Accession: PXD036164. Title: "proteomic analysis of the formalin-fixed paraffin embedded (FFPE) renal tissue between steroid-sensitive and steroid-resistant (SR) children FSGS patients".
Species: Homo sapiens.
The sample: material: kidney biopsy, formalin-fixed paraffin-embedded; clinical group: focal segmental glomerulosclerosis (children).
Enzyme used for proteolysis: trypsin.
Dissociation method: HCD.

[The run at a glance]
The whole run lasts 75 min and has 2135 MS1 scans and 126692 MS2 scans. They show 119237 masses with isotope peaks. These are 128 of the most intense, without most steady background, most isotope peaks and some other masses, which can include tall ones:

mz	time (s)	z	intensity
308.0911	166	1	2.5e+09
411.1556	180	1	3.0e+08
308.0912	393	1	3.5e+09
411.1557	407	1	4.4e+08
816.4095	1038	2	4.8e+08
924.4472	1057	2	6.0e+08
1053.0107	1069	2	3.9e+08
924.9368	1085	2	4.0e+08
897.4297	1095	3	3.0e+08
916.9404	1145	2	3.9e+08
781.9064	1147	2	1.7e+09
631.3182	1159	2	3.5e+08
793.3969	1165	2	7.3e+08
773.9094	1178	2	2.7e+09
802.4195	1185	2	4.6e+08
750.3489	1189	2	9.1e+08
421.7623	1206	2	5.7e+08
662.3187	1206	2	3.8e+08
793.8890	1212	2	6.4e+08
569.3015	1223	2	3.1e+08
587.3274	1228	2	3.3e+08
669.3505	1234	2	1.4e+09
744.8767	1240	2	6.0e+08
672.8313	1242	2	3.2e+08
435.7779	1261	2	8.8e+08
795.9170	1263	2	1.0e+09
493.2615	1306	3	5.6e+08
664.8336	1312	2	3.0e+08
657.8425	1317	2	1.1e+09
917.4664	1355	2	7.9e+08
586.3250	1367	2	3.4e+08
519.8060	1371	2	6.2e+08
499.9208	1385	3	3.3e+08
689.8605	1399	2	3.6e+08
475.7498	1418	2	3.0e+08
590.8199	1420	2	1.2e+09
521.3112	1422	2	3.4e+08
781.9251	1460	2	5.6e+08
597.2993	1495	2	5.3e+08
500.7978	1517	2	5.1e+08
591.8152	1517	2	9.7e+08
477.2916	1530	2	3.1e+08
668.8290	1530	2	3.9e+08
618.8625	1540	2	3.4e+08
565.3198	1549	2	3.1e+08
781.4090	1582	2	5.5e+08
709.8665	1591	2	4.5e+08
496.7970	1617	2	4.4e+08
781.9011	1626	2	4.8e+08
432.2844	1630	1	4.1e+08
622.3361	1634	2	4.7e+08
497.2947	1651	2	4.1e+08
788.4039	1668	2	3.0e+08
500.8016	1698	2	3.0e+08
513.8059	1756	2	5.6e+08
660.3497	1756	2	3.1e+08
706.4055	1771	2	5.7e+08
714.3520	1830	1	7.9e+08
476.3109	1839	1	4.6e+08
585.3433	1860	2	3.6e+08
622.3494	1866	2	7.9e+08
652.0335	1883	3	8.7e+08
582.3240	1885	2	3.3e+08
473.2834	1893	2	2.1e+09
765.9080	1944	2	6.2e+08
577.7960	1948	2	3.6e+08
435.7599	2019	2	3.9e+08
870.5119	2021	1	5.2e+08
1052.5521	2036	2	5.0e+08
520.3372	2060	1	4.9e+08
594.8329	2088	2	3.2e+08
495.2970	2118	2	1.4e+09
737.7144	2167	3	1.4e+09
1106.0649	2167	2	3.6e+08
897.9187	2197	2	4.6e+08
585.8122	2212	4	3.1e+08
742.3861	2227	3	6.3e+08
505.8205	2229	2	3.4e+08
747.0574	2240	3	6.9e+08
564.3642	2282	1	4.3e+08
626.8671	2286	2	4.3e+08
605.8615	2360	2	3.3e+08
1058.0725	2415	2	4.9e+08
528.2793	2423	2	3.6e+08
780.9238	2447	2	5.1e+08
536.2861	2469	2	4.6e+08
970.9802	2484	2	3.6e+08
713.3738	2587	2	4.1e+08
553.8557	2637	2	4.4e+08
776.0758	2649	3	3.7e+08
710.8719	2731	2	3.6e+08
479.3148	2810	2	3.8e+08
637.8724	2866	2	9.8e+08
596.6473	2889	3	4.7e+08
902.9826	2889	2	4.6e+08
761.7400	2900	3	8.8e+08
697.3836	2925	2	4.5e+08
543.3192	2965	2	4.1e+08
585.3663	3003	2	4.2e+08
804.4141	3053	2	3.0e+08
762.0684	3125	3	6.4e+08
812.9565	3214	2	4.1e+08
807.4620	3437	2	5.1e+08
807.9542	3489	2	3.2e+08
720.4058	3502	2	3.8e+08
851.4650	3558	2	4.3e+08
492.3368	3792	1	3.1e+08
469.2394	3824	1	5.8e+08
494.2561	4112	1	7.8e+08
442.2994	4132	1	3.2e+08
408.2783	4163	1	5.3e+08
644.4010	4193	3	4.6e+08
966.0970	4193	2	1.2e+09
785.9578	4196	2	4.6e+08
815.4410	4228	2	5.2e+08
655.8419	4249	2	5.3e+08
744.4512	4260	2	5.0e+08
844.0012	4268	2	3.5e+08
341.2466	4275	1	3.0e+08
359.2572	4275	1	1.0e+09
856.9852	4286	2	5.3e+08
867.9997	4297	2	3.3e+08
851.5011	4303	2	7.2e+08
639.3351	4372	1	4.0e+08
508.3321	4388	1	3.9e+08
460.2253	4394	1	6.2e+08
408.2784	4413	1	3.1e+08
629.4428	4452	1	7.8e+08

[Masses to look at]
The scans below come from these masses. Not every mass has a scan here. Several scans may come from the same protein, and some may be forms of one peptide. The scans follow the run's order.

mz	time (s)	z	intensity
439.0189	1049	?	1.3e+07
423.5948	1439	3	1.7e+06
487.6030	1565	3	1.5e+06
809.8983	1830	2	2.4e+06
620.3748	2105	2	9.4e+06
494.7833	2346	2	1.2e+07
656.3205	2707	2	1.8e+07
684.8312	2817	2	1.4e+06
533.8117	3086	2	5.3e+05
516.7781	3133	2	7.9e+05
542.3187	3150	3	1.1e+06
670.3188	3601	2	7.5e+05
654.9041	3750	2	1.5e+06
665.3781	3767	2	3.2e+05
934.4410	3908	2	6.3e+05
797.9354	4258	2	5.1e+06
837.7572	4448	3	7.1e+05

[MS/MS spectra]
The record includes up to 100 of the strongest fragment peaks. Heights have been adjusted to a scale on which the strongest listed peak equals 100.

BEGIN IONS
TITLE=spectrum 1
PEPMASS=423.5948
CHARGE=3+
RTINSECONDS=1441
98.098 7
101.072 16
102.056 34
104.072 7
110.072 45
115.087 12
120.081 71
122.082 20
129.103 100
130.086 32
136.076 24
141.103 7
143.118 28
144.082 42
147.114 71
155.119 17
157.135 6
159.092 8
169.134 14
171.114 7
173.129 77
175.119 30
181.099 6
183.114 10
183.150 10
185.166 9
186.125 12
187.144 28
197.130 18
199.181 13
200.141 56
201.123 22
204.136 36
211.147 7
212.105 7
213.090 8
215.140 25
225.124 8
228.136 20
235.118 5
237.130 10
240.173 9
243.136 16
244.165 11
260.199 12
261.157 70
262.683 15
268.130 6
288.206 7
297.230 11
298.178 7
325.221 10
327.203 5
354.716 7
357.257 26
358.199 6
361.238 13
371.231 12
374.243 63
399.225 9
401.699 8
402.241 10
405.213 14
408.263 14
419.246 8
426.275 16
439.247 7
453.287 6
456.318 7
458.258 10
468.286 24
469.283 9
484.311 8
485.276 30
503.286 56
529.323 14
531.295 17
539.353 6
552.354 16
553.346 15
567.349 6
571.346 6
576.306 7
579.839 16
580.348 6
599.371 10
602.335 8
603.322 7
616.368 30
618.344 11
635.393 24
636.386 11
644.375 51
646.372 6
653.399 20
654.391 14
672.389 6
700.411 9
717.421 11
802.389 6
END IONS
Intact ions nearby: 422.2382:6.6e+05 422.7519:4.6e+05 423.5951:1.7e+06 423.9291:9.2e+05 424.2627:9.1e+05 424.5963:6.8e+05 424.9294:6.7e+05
Candidates:
#1 (+57.02)-GIKPVTLELGGK: 0.60
#2 other: 0.40
Protein: 4-trimethylaminobutyraldehyde dehydrogenase (ALDH9A1, P49189), if the peptide is right
Explained peaks:
ion	m/z
y1-H2O	129.10
y1	147.11
y3	261.16
y4	374.24
a2	200.14
y5	503.29
y2	204.14
imm. E	102.06
y1-NH3	130.09
y5-H2O	485.28
y6	616.37
b6-H2O	635.39
b2	228.14
b6	653.40
b5	552.35
internal KPVT	426.28
y2-H2O	186.13
y7	717.42
internal PVT	298.18
b4	453.29
b6^2	327.20

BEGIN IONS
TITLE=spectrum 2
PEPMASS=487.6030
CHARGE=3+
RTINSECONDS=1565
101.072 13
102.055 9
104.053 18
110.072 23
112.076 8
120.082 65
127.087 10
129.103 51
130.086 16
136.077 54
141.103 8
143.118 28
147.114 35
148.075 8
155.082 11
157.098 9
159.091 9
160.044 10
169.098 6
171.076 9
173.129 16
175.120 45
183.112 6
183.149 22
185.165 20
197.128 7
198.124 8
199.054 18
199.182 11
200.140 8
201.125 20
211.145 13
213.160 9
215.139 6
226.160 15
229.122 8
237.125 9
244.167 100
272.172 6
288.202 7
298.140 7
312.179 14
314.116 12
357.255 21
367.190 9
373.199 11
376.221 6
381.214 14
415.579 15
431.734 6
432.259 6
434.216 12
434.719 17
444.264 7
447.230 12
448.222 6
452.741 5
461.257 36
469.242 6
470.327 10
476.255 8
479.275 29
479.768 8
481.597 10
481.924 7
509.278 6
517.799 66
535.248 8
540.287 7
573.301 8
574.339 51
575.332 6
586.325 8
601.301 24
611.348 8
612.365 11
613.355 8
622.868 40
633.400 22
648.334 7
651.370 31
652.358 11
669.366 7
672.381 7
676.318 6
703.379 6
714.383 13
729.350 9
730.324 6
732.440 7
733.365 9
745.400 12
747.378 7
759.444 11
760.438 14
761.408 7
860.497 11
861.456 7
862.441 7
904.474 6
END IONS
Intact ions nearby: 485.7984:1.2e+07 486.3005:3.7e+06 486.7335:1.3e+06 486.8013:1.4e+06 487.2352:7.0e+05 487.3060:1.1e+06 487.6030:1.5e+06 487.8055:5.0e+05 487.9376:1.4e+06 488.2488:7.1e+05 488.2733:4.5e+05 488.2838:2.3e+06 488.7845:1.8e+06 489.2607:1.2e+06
Candidates:
#1 (+27.99)-MGPLINRPHLER: 0.85
#2 other: 0.15
Protein: 4-trimethylaminobutyraldehyde dehydrogenase (ALDH9A1, P49189)
Explained peaks:
ion	m/z
y8^2	517.80
y9^2	574.34
y1	175.12
y10^2	622.87
y7^2	461.26
imm. H	110.07
imm. M	104.05
b2-H2O	199.05
y10^3	415.58
b3	314.12
b1	160.04
prec-H2O^3	481.60
imm. E	102.06
prec-NH3^3	481.92
b5	540.29
y7-NH3	904.47
y7-NH3^2	452.74

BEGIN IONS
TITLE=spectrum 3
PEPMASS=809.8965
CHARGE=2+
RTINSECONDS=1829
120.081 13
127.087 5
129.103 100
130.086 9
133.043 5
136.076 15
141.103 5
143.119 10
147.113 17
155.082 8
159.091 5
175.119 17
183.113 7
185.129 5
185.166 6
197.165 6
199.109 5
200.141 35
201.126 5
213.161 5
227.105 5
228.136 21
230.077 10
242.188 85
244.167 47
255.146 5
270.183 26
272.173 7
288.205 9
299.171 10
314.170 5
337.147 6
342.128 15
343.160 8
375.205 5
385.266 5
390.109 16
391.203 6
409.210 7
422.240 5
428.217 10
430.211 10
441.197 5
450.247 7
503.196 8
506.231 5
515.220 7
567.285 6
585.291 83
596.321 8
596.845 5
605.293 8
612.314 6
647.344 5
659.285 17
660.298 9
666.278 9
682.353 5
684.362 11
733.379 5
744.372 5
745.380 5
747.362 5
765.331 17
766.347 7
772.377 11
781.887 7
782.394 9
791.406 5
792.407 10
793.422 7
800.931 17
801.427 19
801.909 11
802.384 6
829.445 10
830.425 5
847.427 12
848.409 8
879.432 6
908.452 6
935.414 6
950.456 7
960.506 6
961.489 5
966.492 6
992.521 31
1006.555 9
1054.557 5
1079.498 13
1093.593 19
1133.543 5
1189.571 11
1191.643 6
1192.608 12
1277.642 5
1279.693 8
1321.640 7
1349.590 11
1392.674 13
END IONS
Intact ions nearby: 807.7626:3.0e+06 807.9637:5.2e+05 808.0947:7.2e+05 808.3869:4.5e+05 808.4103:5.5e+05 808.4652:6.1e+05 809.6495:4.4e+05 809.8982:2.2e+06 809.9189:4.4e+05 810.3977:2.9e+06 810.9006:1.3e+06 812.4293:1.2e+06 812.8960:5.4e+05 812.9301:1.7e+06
Candidates:
#1 (+57.02)-VLC(+57.02)GGDIYVPEDPK: 0.75
#2 other: 0.25
Protein: 4-trimethylaminobutyraldehyde dehydrogenase (ALDH9A1, P49189), if the peptide is right
Explained peaks:
ion	m/z
a1	129.10
a2	242.19
y5	585.29
y2	244.17
b2	270.18
b6	659.29
y1	147.11
internal C(+57.02)GGD	390.11
imm. Y	136.08
internal PED	342.13
y7	847.43
b7	772.38
y12	1349.59
y6	684.36
y11	1189.57
b3	430.21
internal GGD	230.08
y1-NH3	130.09
internal GGDI	343.16
y5-H2O	567.29
y8	960.51
b8	935.41
internal VPED	441.20
imm. C(cam)	133.04
a7	744.37
internal PE-CO	199.11
internal PE	227.11

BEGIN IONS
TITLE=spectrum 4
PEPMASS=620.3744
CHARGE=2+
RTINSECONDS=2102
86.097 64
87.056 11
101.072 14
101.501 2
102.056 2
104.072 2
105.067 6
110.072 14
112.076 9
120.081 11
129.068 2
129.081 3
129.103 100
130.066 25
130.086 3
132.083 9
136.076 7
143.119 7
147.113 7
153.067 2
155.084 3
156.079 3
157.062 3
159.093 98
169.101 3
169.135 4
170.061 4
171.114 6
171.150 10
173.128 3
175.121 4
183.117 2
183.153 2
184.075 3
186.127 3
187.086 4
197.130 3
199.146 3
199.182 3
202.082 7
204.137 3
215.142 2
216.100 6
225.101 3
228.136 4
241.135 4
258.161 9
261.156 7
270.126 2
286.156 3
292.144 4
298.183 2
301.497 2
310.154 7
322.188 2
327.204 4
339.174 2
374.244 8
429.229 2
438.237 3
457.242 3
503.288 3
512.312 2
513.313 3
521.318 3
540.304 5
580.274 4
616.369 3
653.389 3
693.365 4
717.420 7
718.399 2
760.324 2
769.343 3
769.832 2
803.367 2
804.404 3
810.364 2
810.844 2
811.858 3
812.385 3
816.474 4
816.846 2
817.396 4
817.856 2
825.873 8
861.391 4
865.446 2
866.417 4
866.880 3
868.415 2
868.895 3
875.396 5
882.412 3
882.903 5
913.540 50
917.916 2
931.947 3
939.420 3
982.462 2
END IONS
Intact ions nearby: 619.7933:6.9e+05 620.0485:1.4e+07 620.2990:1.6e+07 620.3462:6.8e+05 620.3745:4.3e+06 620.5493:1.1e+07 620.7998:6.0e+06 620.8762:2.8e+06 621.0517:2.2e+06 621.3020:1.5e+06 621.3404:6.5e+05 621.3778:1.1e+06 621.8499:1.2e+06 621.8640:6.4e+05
Candidates:
#1 GIK(+27.99)PVTLELGGK: 0.75
#2 (+27.99)-GIKPVTLELGGK: 0.15
Protein: 4-trimethylaminobutyraldehyde dehydrogenase (ALDH9A1, P49189)
Explained peaks, taking the likeliest candidate:
ion	m/z
y1-H2O	129.10
imm. L/I	86.10
y9	913.54
y4	374.24
y3	261.16
a2	143.12
y1	147.11
y7	717.42
b2	171.11
internal PVTLE	540.30
b3	327.20
y8	816.47
internal LGG	228.14
y2	204.14
internal PVTLEL	653.39
y5	503.29
y6	616.37
y1-NH3	130.09
y2-H2O	186.13
imm. E	102.06

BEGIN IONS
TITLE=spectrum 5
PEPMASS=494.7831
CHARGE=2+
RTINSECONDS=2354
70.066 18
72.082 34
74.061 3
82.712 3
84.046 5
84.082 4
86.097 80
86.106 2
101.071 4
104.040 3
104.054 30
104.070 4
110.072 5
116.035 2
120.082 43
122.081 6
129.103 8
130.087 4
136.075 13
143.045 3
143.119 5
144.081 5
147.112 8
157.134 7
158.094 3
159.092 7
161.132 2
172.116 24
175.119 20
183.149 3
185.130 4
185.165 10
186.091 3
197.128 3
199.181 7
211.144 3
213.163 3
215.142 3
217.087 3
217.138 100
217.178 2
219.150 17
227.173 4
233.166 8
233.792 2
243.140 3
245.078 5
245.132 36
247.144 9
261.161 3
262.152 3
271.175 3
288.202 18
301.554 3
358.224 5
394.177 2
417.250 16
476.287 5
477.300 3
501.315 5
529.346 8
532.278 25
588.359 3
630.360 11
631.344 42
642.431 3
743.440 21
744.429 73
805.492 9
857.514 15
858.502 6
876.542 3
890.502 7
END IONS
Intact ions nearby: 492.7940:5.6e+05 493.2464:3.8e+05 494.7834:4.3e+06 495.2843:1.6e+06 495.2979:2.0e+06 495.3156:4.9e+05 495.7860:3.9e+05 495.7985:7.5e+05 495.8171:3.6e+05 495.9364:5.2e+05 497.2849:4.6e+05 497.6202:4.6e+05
Candidates:
#1 MLLVDELR: 0.99
Protein: ADP-ribosylation factor 4 (ARF4, P18085)
Explained peaks:
ion	m/z
a2	217.14
imm. L/I	86.10
y6	744.43
y5	631.34
b2	245.13
imm. V	72.08
imm. M	104.05
y4	532.28
y1	175.12
y2	288.20
y3	417.25
y7	857.51
imm. E-H2O	84.05
internal DE	245.08
y1-NH3	158.09
y2-NH3	271.18

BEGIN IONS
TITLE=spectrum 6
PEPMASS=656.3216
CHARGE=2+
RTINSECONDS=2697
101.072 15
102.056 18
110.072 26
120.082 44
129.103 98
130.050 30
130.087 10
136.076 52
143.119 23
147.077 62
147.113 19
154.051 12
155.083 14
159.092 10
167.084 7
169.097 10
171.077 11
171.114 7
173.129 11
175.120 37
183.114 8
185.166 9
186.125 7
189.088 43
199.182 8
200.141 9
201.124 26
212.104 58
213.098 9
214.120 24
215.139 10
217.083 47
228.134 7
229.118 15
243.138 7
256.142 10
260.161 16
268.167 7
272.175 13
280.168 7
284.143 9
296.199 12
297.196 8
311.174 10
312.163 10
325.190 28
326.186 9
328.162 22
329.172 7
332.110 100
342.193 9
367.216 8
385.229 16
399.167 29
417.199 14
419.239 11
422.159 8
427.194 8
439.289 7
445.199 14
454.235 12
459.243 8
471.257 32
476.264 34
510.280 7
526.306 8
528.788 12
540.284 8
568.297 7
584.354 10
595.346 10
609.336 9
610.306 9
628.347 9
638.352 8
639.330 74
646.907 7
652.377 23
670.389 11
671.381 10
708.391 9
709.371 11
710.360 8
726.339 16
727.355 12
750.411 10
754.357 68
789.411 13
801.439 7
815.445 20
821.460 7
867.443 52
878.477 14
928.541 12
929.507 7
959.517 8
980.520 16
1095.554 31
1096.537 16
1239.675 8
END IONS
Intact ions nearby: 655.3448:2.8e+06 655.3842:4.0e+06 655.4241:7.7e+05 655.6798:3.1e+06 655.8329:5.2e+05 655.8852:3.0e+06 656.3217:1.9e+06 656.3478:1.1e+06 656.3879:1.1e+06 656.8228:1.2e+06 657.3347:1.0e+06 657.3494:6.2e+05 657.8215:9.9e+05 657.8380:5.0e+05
Candidates:
#1 SEDLLDYGPFR: 0.99
Protein: Dolichyl-diphosphooligosaccharide--protein glycosyltransferase subunit 1 (RPN1, P04843)
Explained peaks:
ion	m/z
b3	332.11
y5	639.33
y6	754.36
imm. Y	136.08
y7	867.44
b2	217.08
imm. F	120.08
a2	189.09
y1	175.12
y4	476.26
y9	1095.55
imm. E	102.06
y8	980.52
a4	417.20
b4	445.20
y3	419.24
y4-NH3	459.24

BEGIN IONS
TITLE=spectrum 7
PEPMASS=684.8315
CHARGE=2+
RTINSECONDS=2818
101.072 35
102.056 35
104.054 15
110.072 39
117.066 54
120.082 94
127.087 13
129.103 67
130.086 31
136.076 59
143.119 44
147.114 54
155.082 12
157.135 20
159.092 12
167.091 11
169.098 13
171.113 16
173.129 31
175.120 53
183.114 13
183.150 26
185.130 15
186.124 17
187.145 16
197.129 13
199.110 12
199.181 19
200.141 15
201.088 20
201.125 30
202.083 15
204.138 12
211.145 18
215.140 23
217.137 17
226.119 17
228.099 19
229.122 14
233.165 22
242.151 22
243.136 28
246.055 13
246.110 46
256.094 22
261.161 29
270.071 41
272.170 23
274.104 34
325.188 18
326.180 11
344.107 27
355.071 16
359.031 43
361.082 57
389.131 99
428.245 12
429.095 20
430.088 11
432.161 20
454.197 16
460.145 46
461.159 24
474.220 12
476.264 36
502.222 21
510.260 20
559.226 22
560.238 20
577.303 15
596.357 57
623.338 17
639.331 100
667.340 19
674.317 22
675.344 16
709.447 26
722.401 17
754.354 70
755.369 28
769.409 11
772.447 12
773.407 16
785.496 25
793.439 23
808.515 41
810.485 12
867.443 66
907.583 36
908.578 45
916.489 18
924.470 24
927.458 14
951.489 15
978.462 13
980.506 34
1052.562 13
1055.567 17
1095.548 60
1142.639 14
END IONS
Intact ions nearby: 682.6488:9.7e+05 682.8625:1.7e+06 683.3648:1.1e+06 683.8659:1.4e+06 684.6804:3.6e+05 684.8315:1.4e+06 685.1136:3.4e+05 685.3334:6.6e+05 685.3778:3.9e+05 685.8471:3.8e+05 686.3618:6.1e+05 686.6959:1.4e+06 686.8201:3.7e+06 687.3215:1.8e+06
Compared with scan 6, this peptide measures about 57.02 Da heavier. Recurring here: scan 6's y1, y4, y5, y6, y7, y8 and y9. Moved by the same mass: that scan's b2 to 274.10, b3 to 389.13, b4 to 502.22.
Candidates:
#1 (+57.02)-SEDLLDYGPFR: 0.65
#2 SE(+57.02)DLLDYGPFR: 0.10
#3 other: 0.25
Protein: Dolichyl-diphosphooligosaccharide--protein glycosyltransferase subunit 1 (RPN1, P04843), if the peptide is right
Explained peaks, taking the likeliest candidate:
ion	m/z
y5	639.33
b3	389.13
imm. F	120.08
y6	754.35
y7	867.44
y9	1095.55
imm. Y	136.08
a1	117.07
y1	175.12
a2	246.11
y4	476.26
imm. E	102.06
b2	274.10
y8	980.51
b2-H2O	256.09
b4	502.22
a4	474.22

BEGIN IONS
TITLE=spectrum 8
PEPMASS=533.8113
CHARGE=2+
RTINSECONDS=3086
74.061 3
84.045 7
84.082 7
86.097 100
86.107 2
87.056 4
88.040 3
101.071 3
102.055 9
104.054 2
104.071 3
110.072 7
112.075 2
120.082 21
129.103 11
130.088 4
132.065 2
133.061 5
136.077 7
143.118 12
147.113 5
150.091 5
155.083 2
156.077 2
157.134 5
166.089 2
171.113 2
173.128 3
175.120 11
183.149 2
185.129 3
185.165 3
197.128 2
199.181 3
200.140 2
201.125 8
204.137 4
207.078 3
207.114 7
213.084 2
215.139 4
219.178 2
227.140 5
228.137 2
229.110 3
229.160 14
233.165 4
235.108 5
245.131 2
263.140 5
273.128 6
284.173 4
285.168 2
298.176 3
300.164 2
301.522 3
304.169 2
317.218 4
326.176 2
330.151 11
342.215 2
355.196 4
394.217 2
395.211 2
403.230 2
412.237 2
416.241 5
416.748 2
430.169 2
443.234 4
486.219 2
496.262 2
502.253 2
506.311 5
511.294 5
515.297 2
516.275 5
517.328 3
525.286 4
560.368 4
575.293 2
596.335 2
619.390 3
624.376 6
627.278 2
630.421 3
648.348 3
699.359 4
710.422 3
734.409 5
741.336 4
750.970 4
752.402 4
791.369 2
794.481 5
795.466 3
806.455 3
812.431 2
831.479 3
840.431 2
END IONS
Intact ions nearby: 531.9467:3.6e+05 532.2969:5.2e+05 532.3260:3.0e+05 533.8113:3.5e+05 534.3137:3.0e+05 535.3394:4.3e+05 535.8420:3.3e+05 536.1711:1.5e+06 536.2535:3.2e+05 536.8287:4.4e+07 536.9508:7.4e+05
Candidates:
#1 (+27.99)-MLGILVQHK: 0.70
#2 other: 0.30
Protein: D-glutamate cyclase, mitochondrial (DGLUCY, Q7Z3D6), if the peptide is right
Explained peaks:
ion	m/z
imm. L/I	86.10
b3	330.15
y1-H2O	129.10
imm. K-NH3	84.08
imm. H	110.07
imm. Q-NH3	84.05
y5	624.38
b2	273.13
y7	794.48
y4	511.29
y1	147.11
y1-NH3	130.09
b4	443.23
y2	284.17
imm. Q	101.07
y3	412.24
y3-NH3	395.21
imm. M	104.05
a2	245.13

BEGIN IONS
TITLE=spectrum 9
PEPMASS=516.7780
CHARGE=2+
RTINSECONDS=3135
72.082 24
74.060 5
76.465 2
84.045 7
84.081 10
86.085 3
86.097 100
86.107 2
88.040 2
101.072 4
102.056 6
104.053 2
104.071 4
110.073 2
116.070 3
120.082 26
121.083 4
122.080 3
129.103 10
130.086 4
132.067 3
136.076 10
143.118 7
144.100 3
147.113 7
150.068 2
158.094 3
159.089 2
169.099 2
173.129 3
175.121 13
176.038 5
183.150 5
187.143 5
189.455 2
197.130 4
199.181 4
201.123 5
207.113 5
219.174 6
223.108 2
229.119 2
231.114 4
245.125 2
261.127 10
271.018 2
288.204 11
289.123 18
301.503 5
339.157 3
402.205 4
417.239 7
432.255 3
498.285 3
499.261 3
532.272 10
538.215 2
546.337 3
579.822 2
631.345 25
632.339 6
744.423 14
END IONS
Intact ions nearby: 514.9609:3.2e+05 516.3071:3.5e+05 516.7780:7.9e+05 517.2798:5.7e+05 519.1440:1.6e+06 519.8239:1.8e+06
Relative to scan 5, the neutral mass is about 43.99 Da heavier. Recurring here: that scan's y1, y2, y3, y4, y5 and y6. Shifted by that mass: scan 5's b2 to 289.12.
Candidates:
#1 (+27.99)-M(+15.99)LLVDELR: 0.90
Protein: ADP-ribosylation factor 4 (ARF4, P18085)
Explained peaks:
ion	m/z
imm. L/I	86.10
y5	631.35
imm. V	72.08
b2	289.12
y6	744.42
y1	175.12
y2	288.20
y4	532.27
a2	261.13
imm. E-H2O	84.05
y3	417.24
imm. E	102.06
b1	176.04
b3	402.21
y1-NH3	158.09
imm. M	104.05
imm. D	88.04

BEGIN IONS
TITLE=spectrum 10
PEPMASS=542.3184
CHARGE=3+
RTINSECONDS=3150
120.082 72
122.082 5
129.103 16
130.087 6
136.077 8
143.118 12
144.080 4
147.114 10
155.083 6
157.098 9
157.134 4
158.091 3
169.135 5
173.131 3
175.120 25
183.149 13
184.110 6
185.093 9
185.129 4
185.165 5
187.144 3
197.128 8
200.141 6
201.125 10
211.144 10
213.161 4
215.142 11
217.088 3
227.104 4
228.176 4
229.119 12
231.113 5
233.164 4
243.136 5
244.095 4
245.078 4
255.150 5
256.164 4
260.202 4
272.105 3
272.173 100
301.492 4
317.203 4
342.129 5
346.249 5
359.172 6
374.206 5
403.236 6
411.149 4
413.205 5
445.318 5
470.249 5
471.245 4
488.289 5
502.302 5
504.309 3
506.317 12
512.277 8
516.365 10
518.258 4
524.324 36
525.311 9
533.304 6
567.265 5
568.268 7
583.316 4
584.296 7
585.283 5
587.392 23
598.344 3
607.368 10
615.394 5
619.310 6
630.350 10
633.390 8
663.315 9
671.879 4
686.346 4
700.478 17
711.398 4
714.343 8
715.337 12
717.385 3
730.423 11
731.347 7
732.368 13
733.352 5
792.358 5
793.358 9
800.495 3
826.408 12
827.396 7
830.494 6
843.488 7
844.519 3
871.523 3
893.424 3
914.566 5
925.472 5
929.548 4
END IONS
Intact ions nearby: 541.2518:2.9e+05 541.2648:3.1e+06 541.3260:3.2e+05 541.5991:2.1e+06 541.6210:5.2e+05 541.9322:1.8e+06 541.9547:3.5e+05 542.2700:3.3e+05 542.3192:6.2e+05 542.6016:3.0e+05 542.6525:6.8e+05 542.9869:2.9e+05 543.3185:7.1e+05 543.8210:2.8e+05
Candidates:
#1 SPVEVAQDVLAAVGK(+14.02)K: 0.90
Protein: Dehydrogenase/reductase SDR family member 7B (DHRS7B, Q6IAN0)
Explained peaks:
ion	m/z
y6	587.39
y7	700.48
y1-H2O	129.10
b8	826.41
y1	147.11
a2	157.10
b2	185.09
b5	512.28
y1-NH3	130.09
y9	914.57
b9	925.47
b4	413.21
y4	445.32
y3	346.25
a3	256.16
b6	583.32

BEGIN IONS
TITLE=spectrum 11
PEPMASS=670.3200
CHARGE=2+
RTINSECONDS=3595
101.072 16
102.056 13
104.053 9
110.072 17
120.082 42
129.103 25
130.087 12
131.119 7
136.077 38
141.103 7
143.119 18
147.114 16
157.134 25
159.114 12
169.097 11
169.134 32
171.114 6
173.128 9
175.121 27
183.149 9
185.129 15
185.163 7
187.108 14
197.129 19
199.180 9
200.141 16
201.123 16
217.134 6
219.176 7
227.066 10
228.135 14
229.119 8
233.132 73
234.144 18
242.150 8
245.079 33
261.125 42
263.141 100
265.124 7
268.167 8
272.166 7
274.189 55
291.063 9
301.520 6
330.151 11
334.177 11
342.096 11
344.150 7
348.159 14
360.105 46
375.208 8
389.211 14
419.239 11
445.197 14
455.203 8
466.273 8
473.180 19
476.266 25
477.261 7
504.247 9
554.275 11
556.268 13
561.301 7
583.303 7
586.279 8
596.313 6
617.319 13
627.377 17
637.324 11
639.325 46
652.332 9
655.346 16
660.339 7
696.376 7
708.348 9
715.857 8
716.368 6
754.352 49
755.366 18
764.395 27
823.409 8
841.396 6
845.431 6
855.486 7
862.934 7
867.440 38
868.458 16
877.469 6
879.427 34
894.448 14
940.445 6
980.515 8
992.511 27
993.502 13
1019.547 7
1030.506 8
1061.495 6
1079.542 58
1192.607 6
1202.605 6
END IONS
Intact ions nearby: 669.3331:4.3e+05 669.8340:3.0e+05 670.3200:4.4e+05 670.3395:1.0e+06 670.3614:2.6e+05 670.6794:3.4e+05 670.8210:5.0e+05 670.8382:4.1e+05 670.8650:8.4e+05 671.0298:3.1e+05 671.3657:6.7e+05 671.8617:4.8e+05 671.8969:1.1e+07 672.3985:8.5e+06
Against scan 6, the neutral mass is about 28.00 Da heavier. Shared peaks include that scan's y1, y3, y4, y5, y6, y7 and y8. Moved by the same mass: that scan's b2 to 245.08, b3 to 360.11.
Candidates:
#1 (+27.99)-SEDLLDYGPFR: 0.85
#2 other: 0.15
Protein: Dolichyl-diphosphooligosaccharide--protein glycosyltransferase subunit 1 (RPN1, P04843)
Explained peaks:
ion	m/z
y6	754.35
y5	639.33
b3	360.11
imm. F	120.08
y7	867.44
imm. Y	136.08
b2	245.08
y1	175.12
y4	476.27
b4	473.18
a4	445.20
imm. E	102.06
b3-H2O	342.10
y3	419.24
b2-H2O	227.07
y8	980.52
b5	586.28

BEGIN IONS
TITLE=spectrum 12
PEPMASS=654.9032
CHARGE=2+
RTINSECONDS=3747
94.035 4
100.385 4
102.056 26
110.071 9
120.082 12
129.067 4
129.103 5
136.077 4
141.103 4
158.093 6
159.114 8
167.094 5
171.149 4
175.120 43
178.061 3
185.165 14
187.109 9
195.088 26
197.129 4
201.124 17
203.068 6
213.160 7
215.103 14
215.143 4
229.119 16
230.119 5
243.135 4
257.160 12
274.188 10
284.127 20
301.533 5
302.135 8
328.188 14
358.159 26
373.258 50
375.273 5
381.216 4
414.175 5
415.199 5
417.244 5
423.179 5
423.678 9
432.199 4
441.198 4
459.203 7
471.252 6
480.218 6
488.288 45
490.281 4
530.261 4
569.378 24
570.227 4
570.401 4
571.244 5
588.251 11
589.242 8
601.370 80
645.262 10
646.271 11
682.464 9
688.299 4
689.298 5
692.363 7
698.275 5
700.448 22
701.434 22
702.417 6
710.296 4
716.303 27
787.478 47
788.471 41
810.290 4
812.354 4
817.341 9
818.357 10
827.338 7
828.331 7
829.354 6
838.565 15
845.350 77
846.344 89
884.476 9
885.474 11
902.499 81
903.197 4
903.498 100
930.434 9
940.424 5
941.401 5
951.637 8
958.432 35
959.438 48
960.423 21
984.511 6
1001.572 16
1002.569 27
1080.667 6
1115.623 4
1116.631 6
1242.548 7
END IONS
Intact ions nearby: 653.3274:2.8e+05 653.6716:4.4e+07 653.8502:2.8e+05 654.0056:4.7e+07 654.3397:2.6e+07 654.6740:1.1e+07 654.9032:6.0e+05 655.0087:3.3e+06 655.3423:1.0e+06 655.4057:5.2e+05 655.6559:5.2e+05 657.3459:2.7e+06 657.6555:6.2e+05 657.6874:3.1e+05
Candidates:
#1 DLEIK(+27.99)IPVVVR: 0.90
Protein: Succinate--CoA ligase [ADP-forming] subunit beta, mitochondrial (SUCLA2, Q9P2R7)
Explained peaks:
ion	m/z
y3	373.26
y1	175.12
imm. E	102.06
b3	358.16
y5	569.38
a2	201.12
b2	229.12
y7	838.57
y2-NH3	257.16
y2	274.19
y6	682.46
y8	951.64
y9	1080.67
b4	471.25
y1-NH3	158.09

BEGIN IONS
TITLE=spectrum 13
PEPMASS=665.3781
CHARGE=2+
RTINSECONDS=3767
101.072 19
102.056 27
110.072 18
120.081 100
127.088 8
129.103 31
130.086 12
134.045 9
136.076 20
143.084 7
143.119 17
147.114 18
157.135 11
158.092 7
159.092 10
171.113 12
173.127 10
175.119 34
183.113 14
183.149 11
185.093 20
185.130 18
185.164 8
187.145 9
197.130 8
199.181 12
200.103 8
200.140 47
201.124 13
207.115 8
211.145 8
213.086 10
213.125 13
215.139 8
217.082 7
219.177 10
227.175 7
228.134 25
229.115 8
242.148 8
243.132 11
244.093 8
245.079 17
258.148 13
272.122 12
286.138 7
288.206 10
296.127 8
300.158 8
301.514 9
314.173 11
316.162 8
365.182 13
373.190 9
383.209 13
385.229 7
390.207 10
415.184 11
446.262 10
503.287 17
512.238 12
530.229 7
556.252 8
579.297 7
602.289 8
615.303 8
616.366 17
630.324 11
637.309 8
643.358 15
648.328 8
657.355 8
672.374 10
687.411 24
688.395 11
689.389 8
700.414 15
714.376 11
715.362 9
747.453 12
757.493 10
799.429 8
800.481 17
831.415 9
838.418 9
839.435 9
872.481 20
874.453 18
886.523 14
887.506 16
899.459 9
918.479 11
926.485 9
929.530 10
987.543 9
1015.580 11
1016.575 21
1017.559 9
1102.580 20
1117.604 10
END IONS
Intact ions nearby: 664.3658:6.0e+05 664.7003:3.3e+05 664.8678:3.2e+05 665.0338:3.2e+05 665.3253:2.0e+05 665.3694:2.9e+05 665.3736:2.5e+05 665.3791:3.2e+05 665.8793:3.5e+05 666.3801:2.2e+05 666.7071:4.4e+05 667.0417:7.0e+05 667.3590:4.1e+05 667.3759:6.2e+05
Candidates:
#1 (+27.99)-ALTSEIALLQSR: 0.85
#2 other: 0.15
Protein: Dolichyl-diphosphooligosaccharide--protein glycosyltransferase subunit 1 (RPN1, P04843)
Explained peaks:
ion	m/z
y1	175.12
y6	687.41
y9	1016.58
a2	185.13
y7	800.48
y5	616.37
y4	503.29
b2	213.13
b5-H2O	512.24
b3	314.17
b7	714.38
y10	1117.60
y8	929.53
y3	390.21
y3-NH3	373.19
y1-NH3	158.09

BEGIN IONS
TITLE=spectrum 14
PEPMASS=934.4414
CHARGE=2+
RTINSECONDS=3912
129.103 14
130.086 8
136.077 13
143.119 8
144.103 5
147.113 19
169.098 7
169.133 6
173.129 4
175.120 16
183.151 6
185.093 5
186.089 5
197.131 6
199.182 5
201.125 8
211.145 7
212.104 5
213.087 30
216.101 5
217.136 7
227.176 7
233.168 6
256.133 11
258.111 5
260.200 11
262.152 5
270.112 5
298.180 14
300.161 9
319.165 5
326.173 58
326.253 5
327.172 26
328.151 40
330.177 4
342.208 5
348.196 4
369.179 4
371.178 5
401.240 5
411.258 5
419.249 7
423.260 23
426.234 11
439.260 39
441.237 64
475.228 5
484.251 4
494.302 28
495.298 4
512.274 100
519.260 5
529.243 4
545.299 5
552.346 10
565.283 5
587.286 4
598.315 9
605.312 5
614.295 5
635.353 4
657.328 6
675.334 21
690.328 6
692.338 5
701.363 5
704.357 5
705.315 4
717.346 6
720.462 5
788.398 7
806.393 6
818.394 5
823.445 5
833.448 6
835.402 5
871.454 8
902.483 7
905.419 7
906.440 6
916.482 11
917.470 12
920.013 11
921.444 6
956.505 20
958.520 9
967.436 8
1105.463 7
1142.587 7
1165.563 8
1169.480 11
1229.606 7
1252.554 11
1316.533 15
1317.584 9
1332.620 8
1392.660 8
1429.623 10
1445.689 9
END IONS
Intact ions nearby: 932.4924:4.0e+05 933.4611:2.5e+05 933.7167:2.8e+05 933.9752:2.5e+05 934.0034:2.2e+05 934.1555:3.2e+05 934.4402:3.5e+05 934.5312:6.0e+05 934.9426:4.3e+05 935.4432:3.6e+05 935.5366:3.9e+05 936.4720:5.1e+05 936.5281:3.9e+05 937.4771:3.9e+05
Candidates:
#1 (+27.99)-SPLIIFSDC(+57.02)DM(+15.99)NNAVK: 0.40
#2 other: 0.60
Protein: 4-trimethylaminobutyraldehyde dehydrogenase (ALDH9A1, P49189), if the peptide is right
Explained peaks:
ion	m/z
b3	326.17
b4	439.26
b2	213.09
y1	147.11
y11	1316.53
a3	298.18
y1-H2O	129.10
y10	1169.48
b5	552.35
y12	1429.62
y1-NH3	130.09
y10-CH4SO	1105.46
a2	185.09
y5	545.30
y6	692.34
internal IFS	348.20

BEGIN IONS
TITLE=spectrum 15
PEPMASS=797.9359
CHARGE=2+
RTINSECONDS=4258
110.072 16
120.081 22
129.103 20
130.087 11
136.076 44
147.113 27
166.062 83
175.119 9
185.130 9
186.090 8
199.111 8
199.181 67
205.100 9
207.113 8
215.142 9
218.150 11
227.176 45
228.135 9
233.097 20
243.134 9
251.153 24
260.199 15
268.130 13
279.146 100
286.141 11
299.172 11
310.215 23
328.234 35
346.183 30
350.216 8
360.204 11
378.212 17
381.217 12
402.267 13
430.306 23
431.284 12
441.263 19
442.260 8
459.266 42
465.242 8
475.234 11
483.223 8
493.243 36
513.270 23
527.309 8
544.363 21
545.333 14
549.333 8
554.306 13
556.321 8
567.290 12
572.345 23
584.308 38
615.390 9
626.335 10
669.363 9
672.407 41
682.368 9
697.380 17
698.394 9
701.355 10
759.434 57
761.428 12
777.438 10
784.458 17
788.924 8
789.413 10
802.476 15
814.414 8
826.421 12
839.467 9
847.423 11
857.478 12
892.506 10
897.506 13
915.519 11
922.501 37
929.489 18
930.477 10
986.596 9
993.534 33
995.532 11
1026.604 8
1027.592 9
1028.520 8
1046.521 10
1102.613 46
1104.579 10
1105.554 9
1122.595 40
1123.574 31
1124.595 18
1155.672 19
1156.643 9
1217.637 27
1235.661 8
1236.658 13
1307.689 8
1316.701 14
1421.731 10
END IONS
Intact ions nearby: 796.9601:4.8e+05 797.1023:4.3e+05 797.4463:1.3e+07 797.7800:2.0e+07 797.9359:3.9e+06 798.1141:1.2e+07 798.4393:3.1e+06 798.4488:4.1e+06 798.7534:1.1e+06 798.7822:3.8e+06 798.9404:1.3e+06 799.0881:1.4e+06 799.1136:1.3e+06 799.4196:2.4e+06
Candidates:
#1 (+27.99)-HLVDPIDDLFLAAK: 0.85
#2 other: 0.15
Protein: D-glutamate cyclase, mitochondrial (DGLUCY, Q7Z3D6)
Explained peaks:
ion	m/z
b2	279.15
b1	166.06
y7-H2O	759.43
y10	1102.61
b4	493.24
y1	147.11
y11	1217.64
a2	251.15
imm. F	120.08
y1-H2O	129.10
b3	378.21
imm. H	110.07
y12	1316.70
y4	402.27
y1-NH3	130.09
y2	218.15
b4-H2O	475.23
b3-H2O	360.20
b9	1046.52
y7	777.44
prec-NH3^2	789.41
a3	350.22
y5	549.33
b9-H2O	1028.52
a4	465.24
prec-H2O^2	788.92

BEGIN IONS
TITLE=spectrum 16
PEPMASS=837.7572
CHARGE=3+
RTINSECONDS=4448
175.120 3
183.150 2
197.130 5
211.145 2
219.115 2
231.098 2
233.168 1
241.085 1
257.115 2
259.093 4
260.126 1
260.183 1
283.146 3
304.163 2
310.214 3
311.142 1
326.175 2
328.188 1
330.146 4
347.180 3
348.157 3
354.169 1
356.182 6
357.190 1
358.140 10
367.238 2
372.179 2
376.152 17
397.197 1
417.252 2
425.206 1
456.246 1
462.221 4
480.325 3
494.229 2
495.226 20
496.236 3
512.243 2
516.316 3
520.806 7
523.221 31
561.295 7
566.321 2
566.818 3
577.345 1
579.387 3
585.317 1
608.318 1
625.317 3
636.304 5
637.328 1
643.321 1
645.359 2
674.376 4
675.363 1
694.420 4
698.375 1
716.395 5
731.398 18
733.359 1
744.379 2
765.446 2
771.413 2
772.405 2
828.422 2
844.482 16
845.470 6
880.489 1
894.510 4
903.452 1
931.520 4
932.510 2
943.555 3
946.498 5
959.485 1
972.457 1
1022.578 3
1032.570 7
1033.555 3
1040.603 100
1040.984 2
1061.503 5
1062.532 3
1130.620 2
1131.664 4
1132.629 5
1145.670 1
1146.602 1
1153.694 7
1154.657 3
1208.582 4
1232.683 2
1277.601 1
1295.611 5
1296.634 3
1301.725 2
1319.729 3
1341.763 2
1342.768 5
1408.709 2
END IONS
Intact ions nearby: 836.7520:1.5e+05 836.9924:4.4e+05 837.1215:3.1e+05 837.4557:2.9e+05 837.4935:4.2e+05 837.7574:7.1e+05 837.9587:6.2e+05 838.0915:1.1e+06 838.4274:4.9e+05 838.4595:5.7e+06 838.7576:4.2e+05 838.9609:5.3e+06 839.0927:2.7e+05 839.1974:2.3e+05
Candidates:
#1 EEIFGPVMSILSFDTEAEVLER: 0.90
Protein: 4-trimethylaminobutyraldehyde dehydrogenase (ALDH9A1, P49189)
Explained peaks:
ion	m/z
y9	1061.50
y11	1295.61
y6	716.40
y8	946.50
y10	1208.58
b2	259.09
y1	175.12
y4	516.32
y5	645.36
y12	1408.71
y7-NH3	828.42
y2	304.16
b3	372.18
a2	231.10
y3	417.25
b3-H2O	354.17
b9-H2O	972.46
b2-H2O	241.09
y11-H2O	1277.60
y17-H2O^2	959.49

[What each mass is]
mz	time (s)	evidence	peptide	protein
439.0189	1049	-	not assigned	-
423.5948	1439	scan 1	(+57.02)-GIKPVTLELGGK (uncertain)	ALDH9A1, if the peptide is right
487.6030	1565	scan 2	(+27.99)-MGPLINRPHLER	ALDH9A1
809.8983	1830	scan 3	(+57.02)-VLC(+57.02)GGDIYVPEDPK (uncertain)	ALDH9A1, if the peptide is right
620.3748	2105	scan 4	GIK(+27.99)PVTLELGGK (site uncertain)	ALDH9A1
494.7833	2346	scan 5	MLLVDELR	ARF4
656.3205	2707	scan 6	SEDLLDYGPFR	RPN1
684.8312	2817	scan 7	(+57.02)-SEDLLDYGPFR (uncertain)	RPN1, if the peptide is right
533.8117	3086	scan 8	(+27.99)-MLGILVQHK (uncertain)	DGLUCY, if the peptide is right
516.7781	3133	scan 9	(+27.99)-M(+15.99)LLVDELR	ARF4
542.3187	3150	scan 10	SPVEVAQDVLAAVGK(+14.02)K	DHRS7B
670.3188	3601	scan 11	(+27.99)-SEDLLDYGPFR	RPN1
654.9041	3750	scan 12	DLEIK(+27.99)IPVVVR	SUCLA2
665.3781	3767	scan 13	(+27.99)-ALTSEIALLQSR	RPN1
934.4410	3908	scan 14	(+27.99)-SPLIIFSDC(+57.02)DM(+15.99)NNAVK (only a guess)	ALDH9A1, if the peptide is right
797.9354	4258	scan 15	(+27.99)-HLVDPIDDLFLAAK	DGLUCY
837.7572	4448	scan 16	EEIFGPVMSILSFDTEAEVLER	ALDH9A1

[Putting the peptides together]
- Scans 2, 4 and 16: 3 peptides of 4-trimethylaminobutyraldehyde dehydrogenase (ALDH9A1, P49189). These scans cover residues 247-258, 327-338 and 390-411 of its 494 residues. Scans 1, 3 and 14 may belong here too.
- Scans 6, 11 and 13: 2 peptides of Dolichyl-diphosphooligosaccharide--protein glycosyltransferase subunit 1 (RPN1, P04843). These scans cover residues 194-204 and 525-536 of its 607 residues. Scan 7 may belong here too.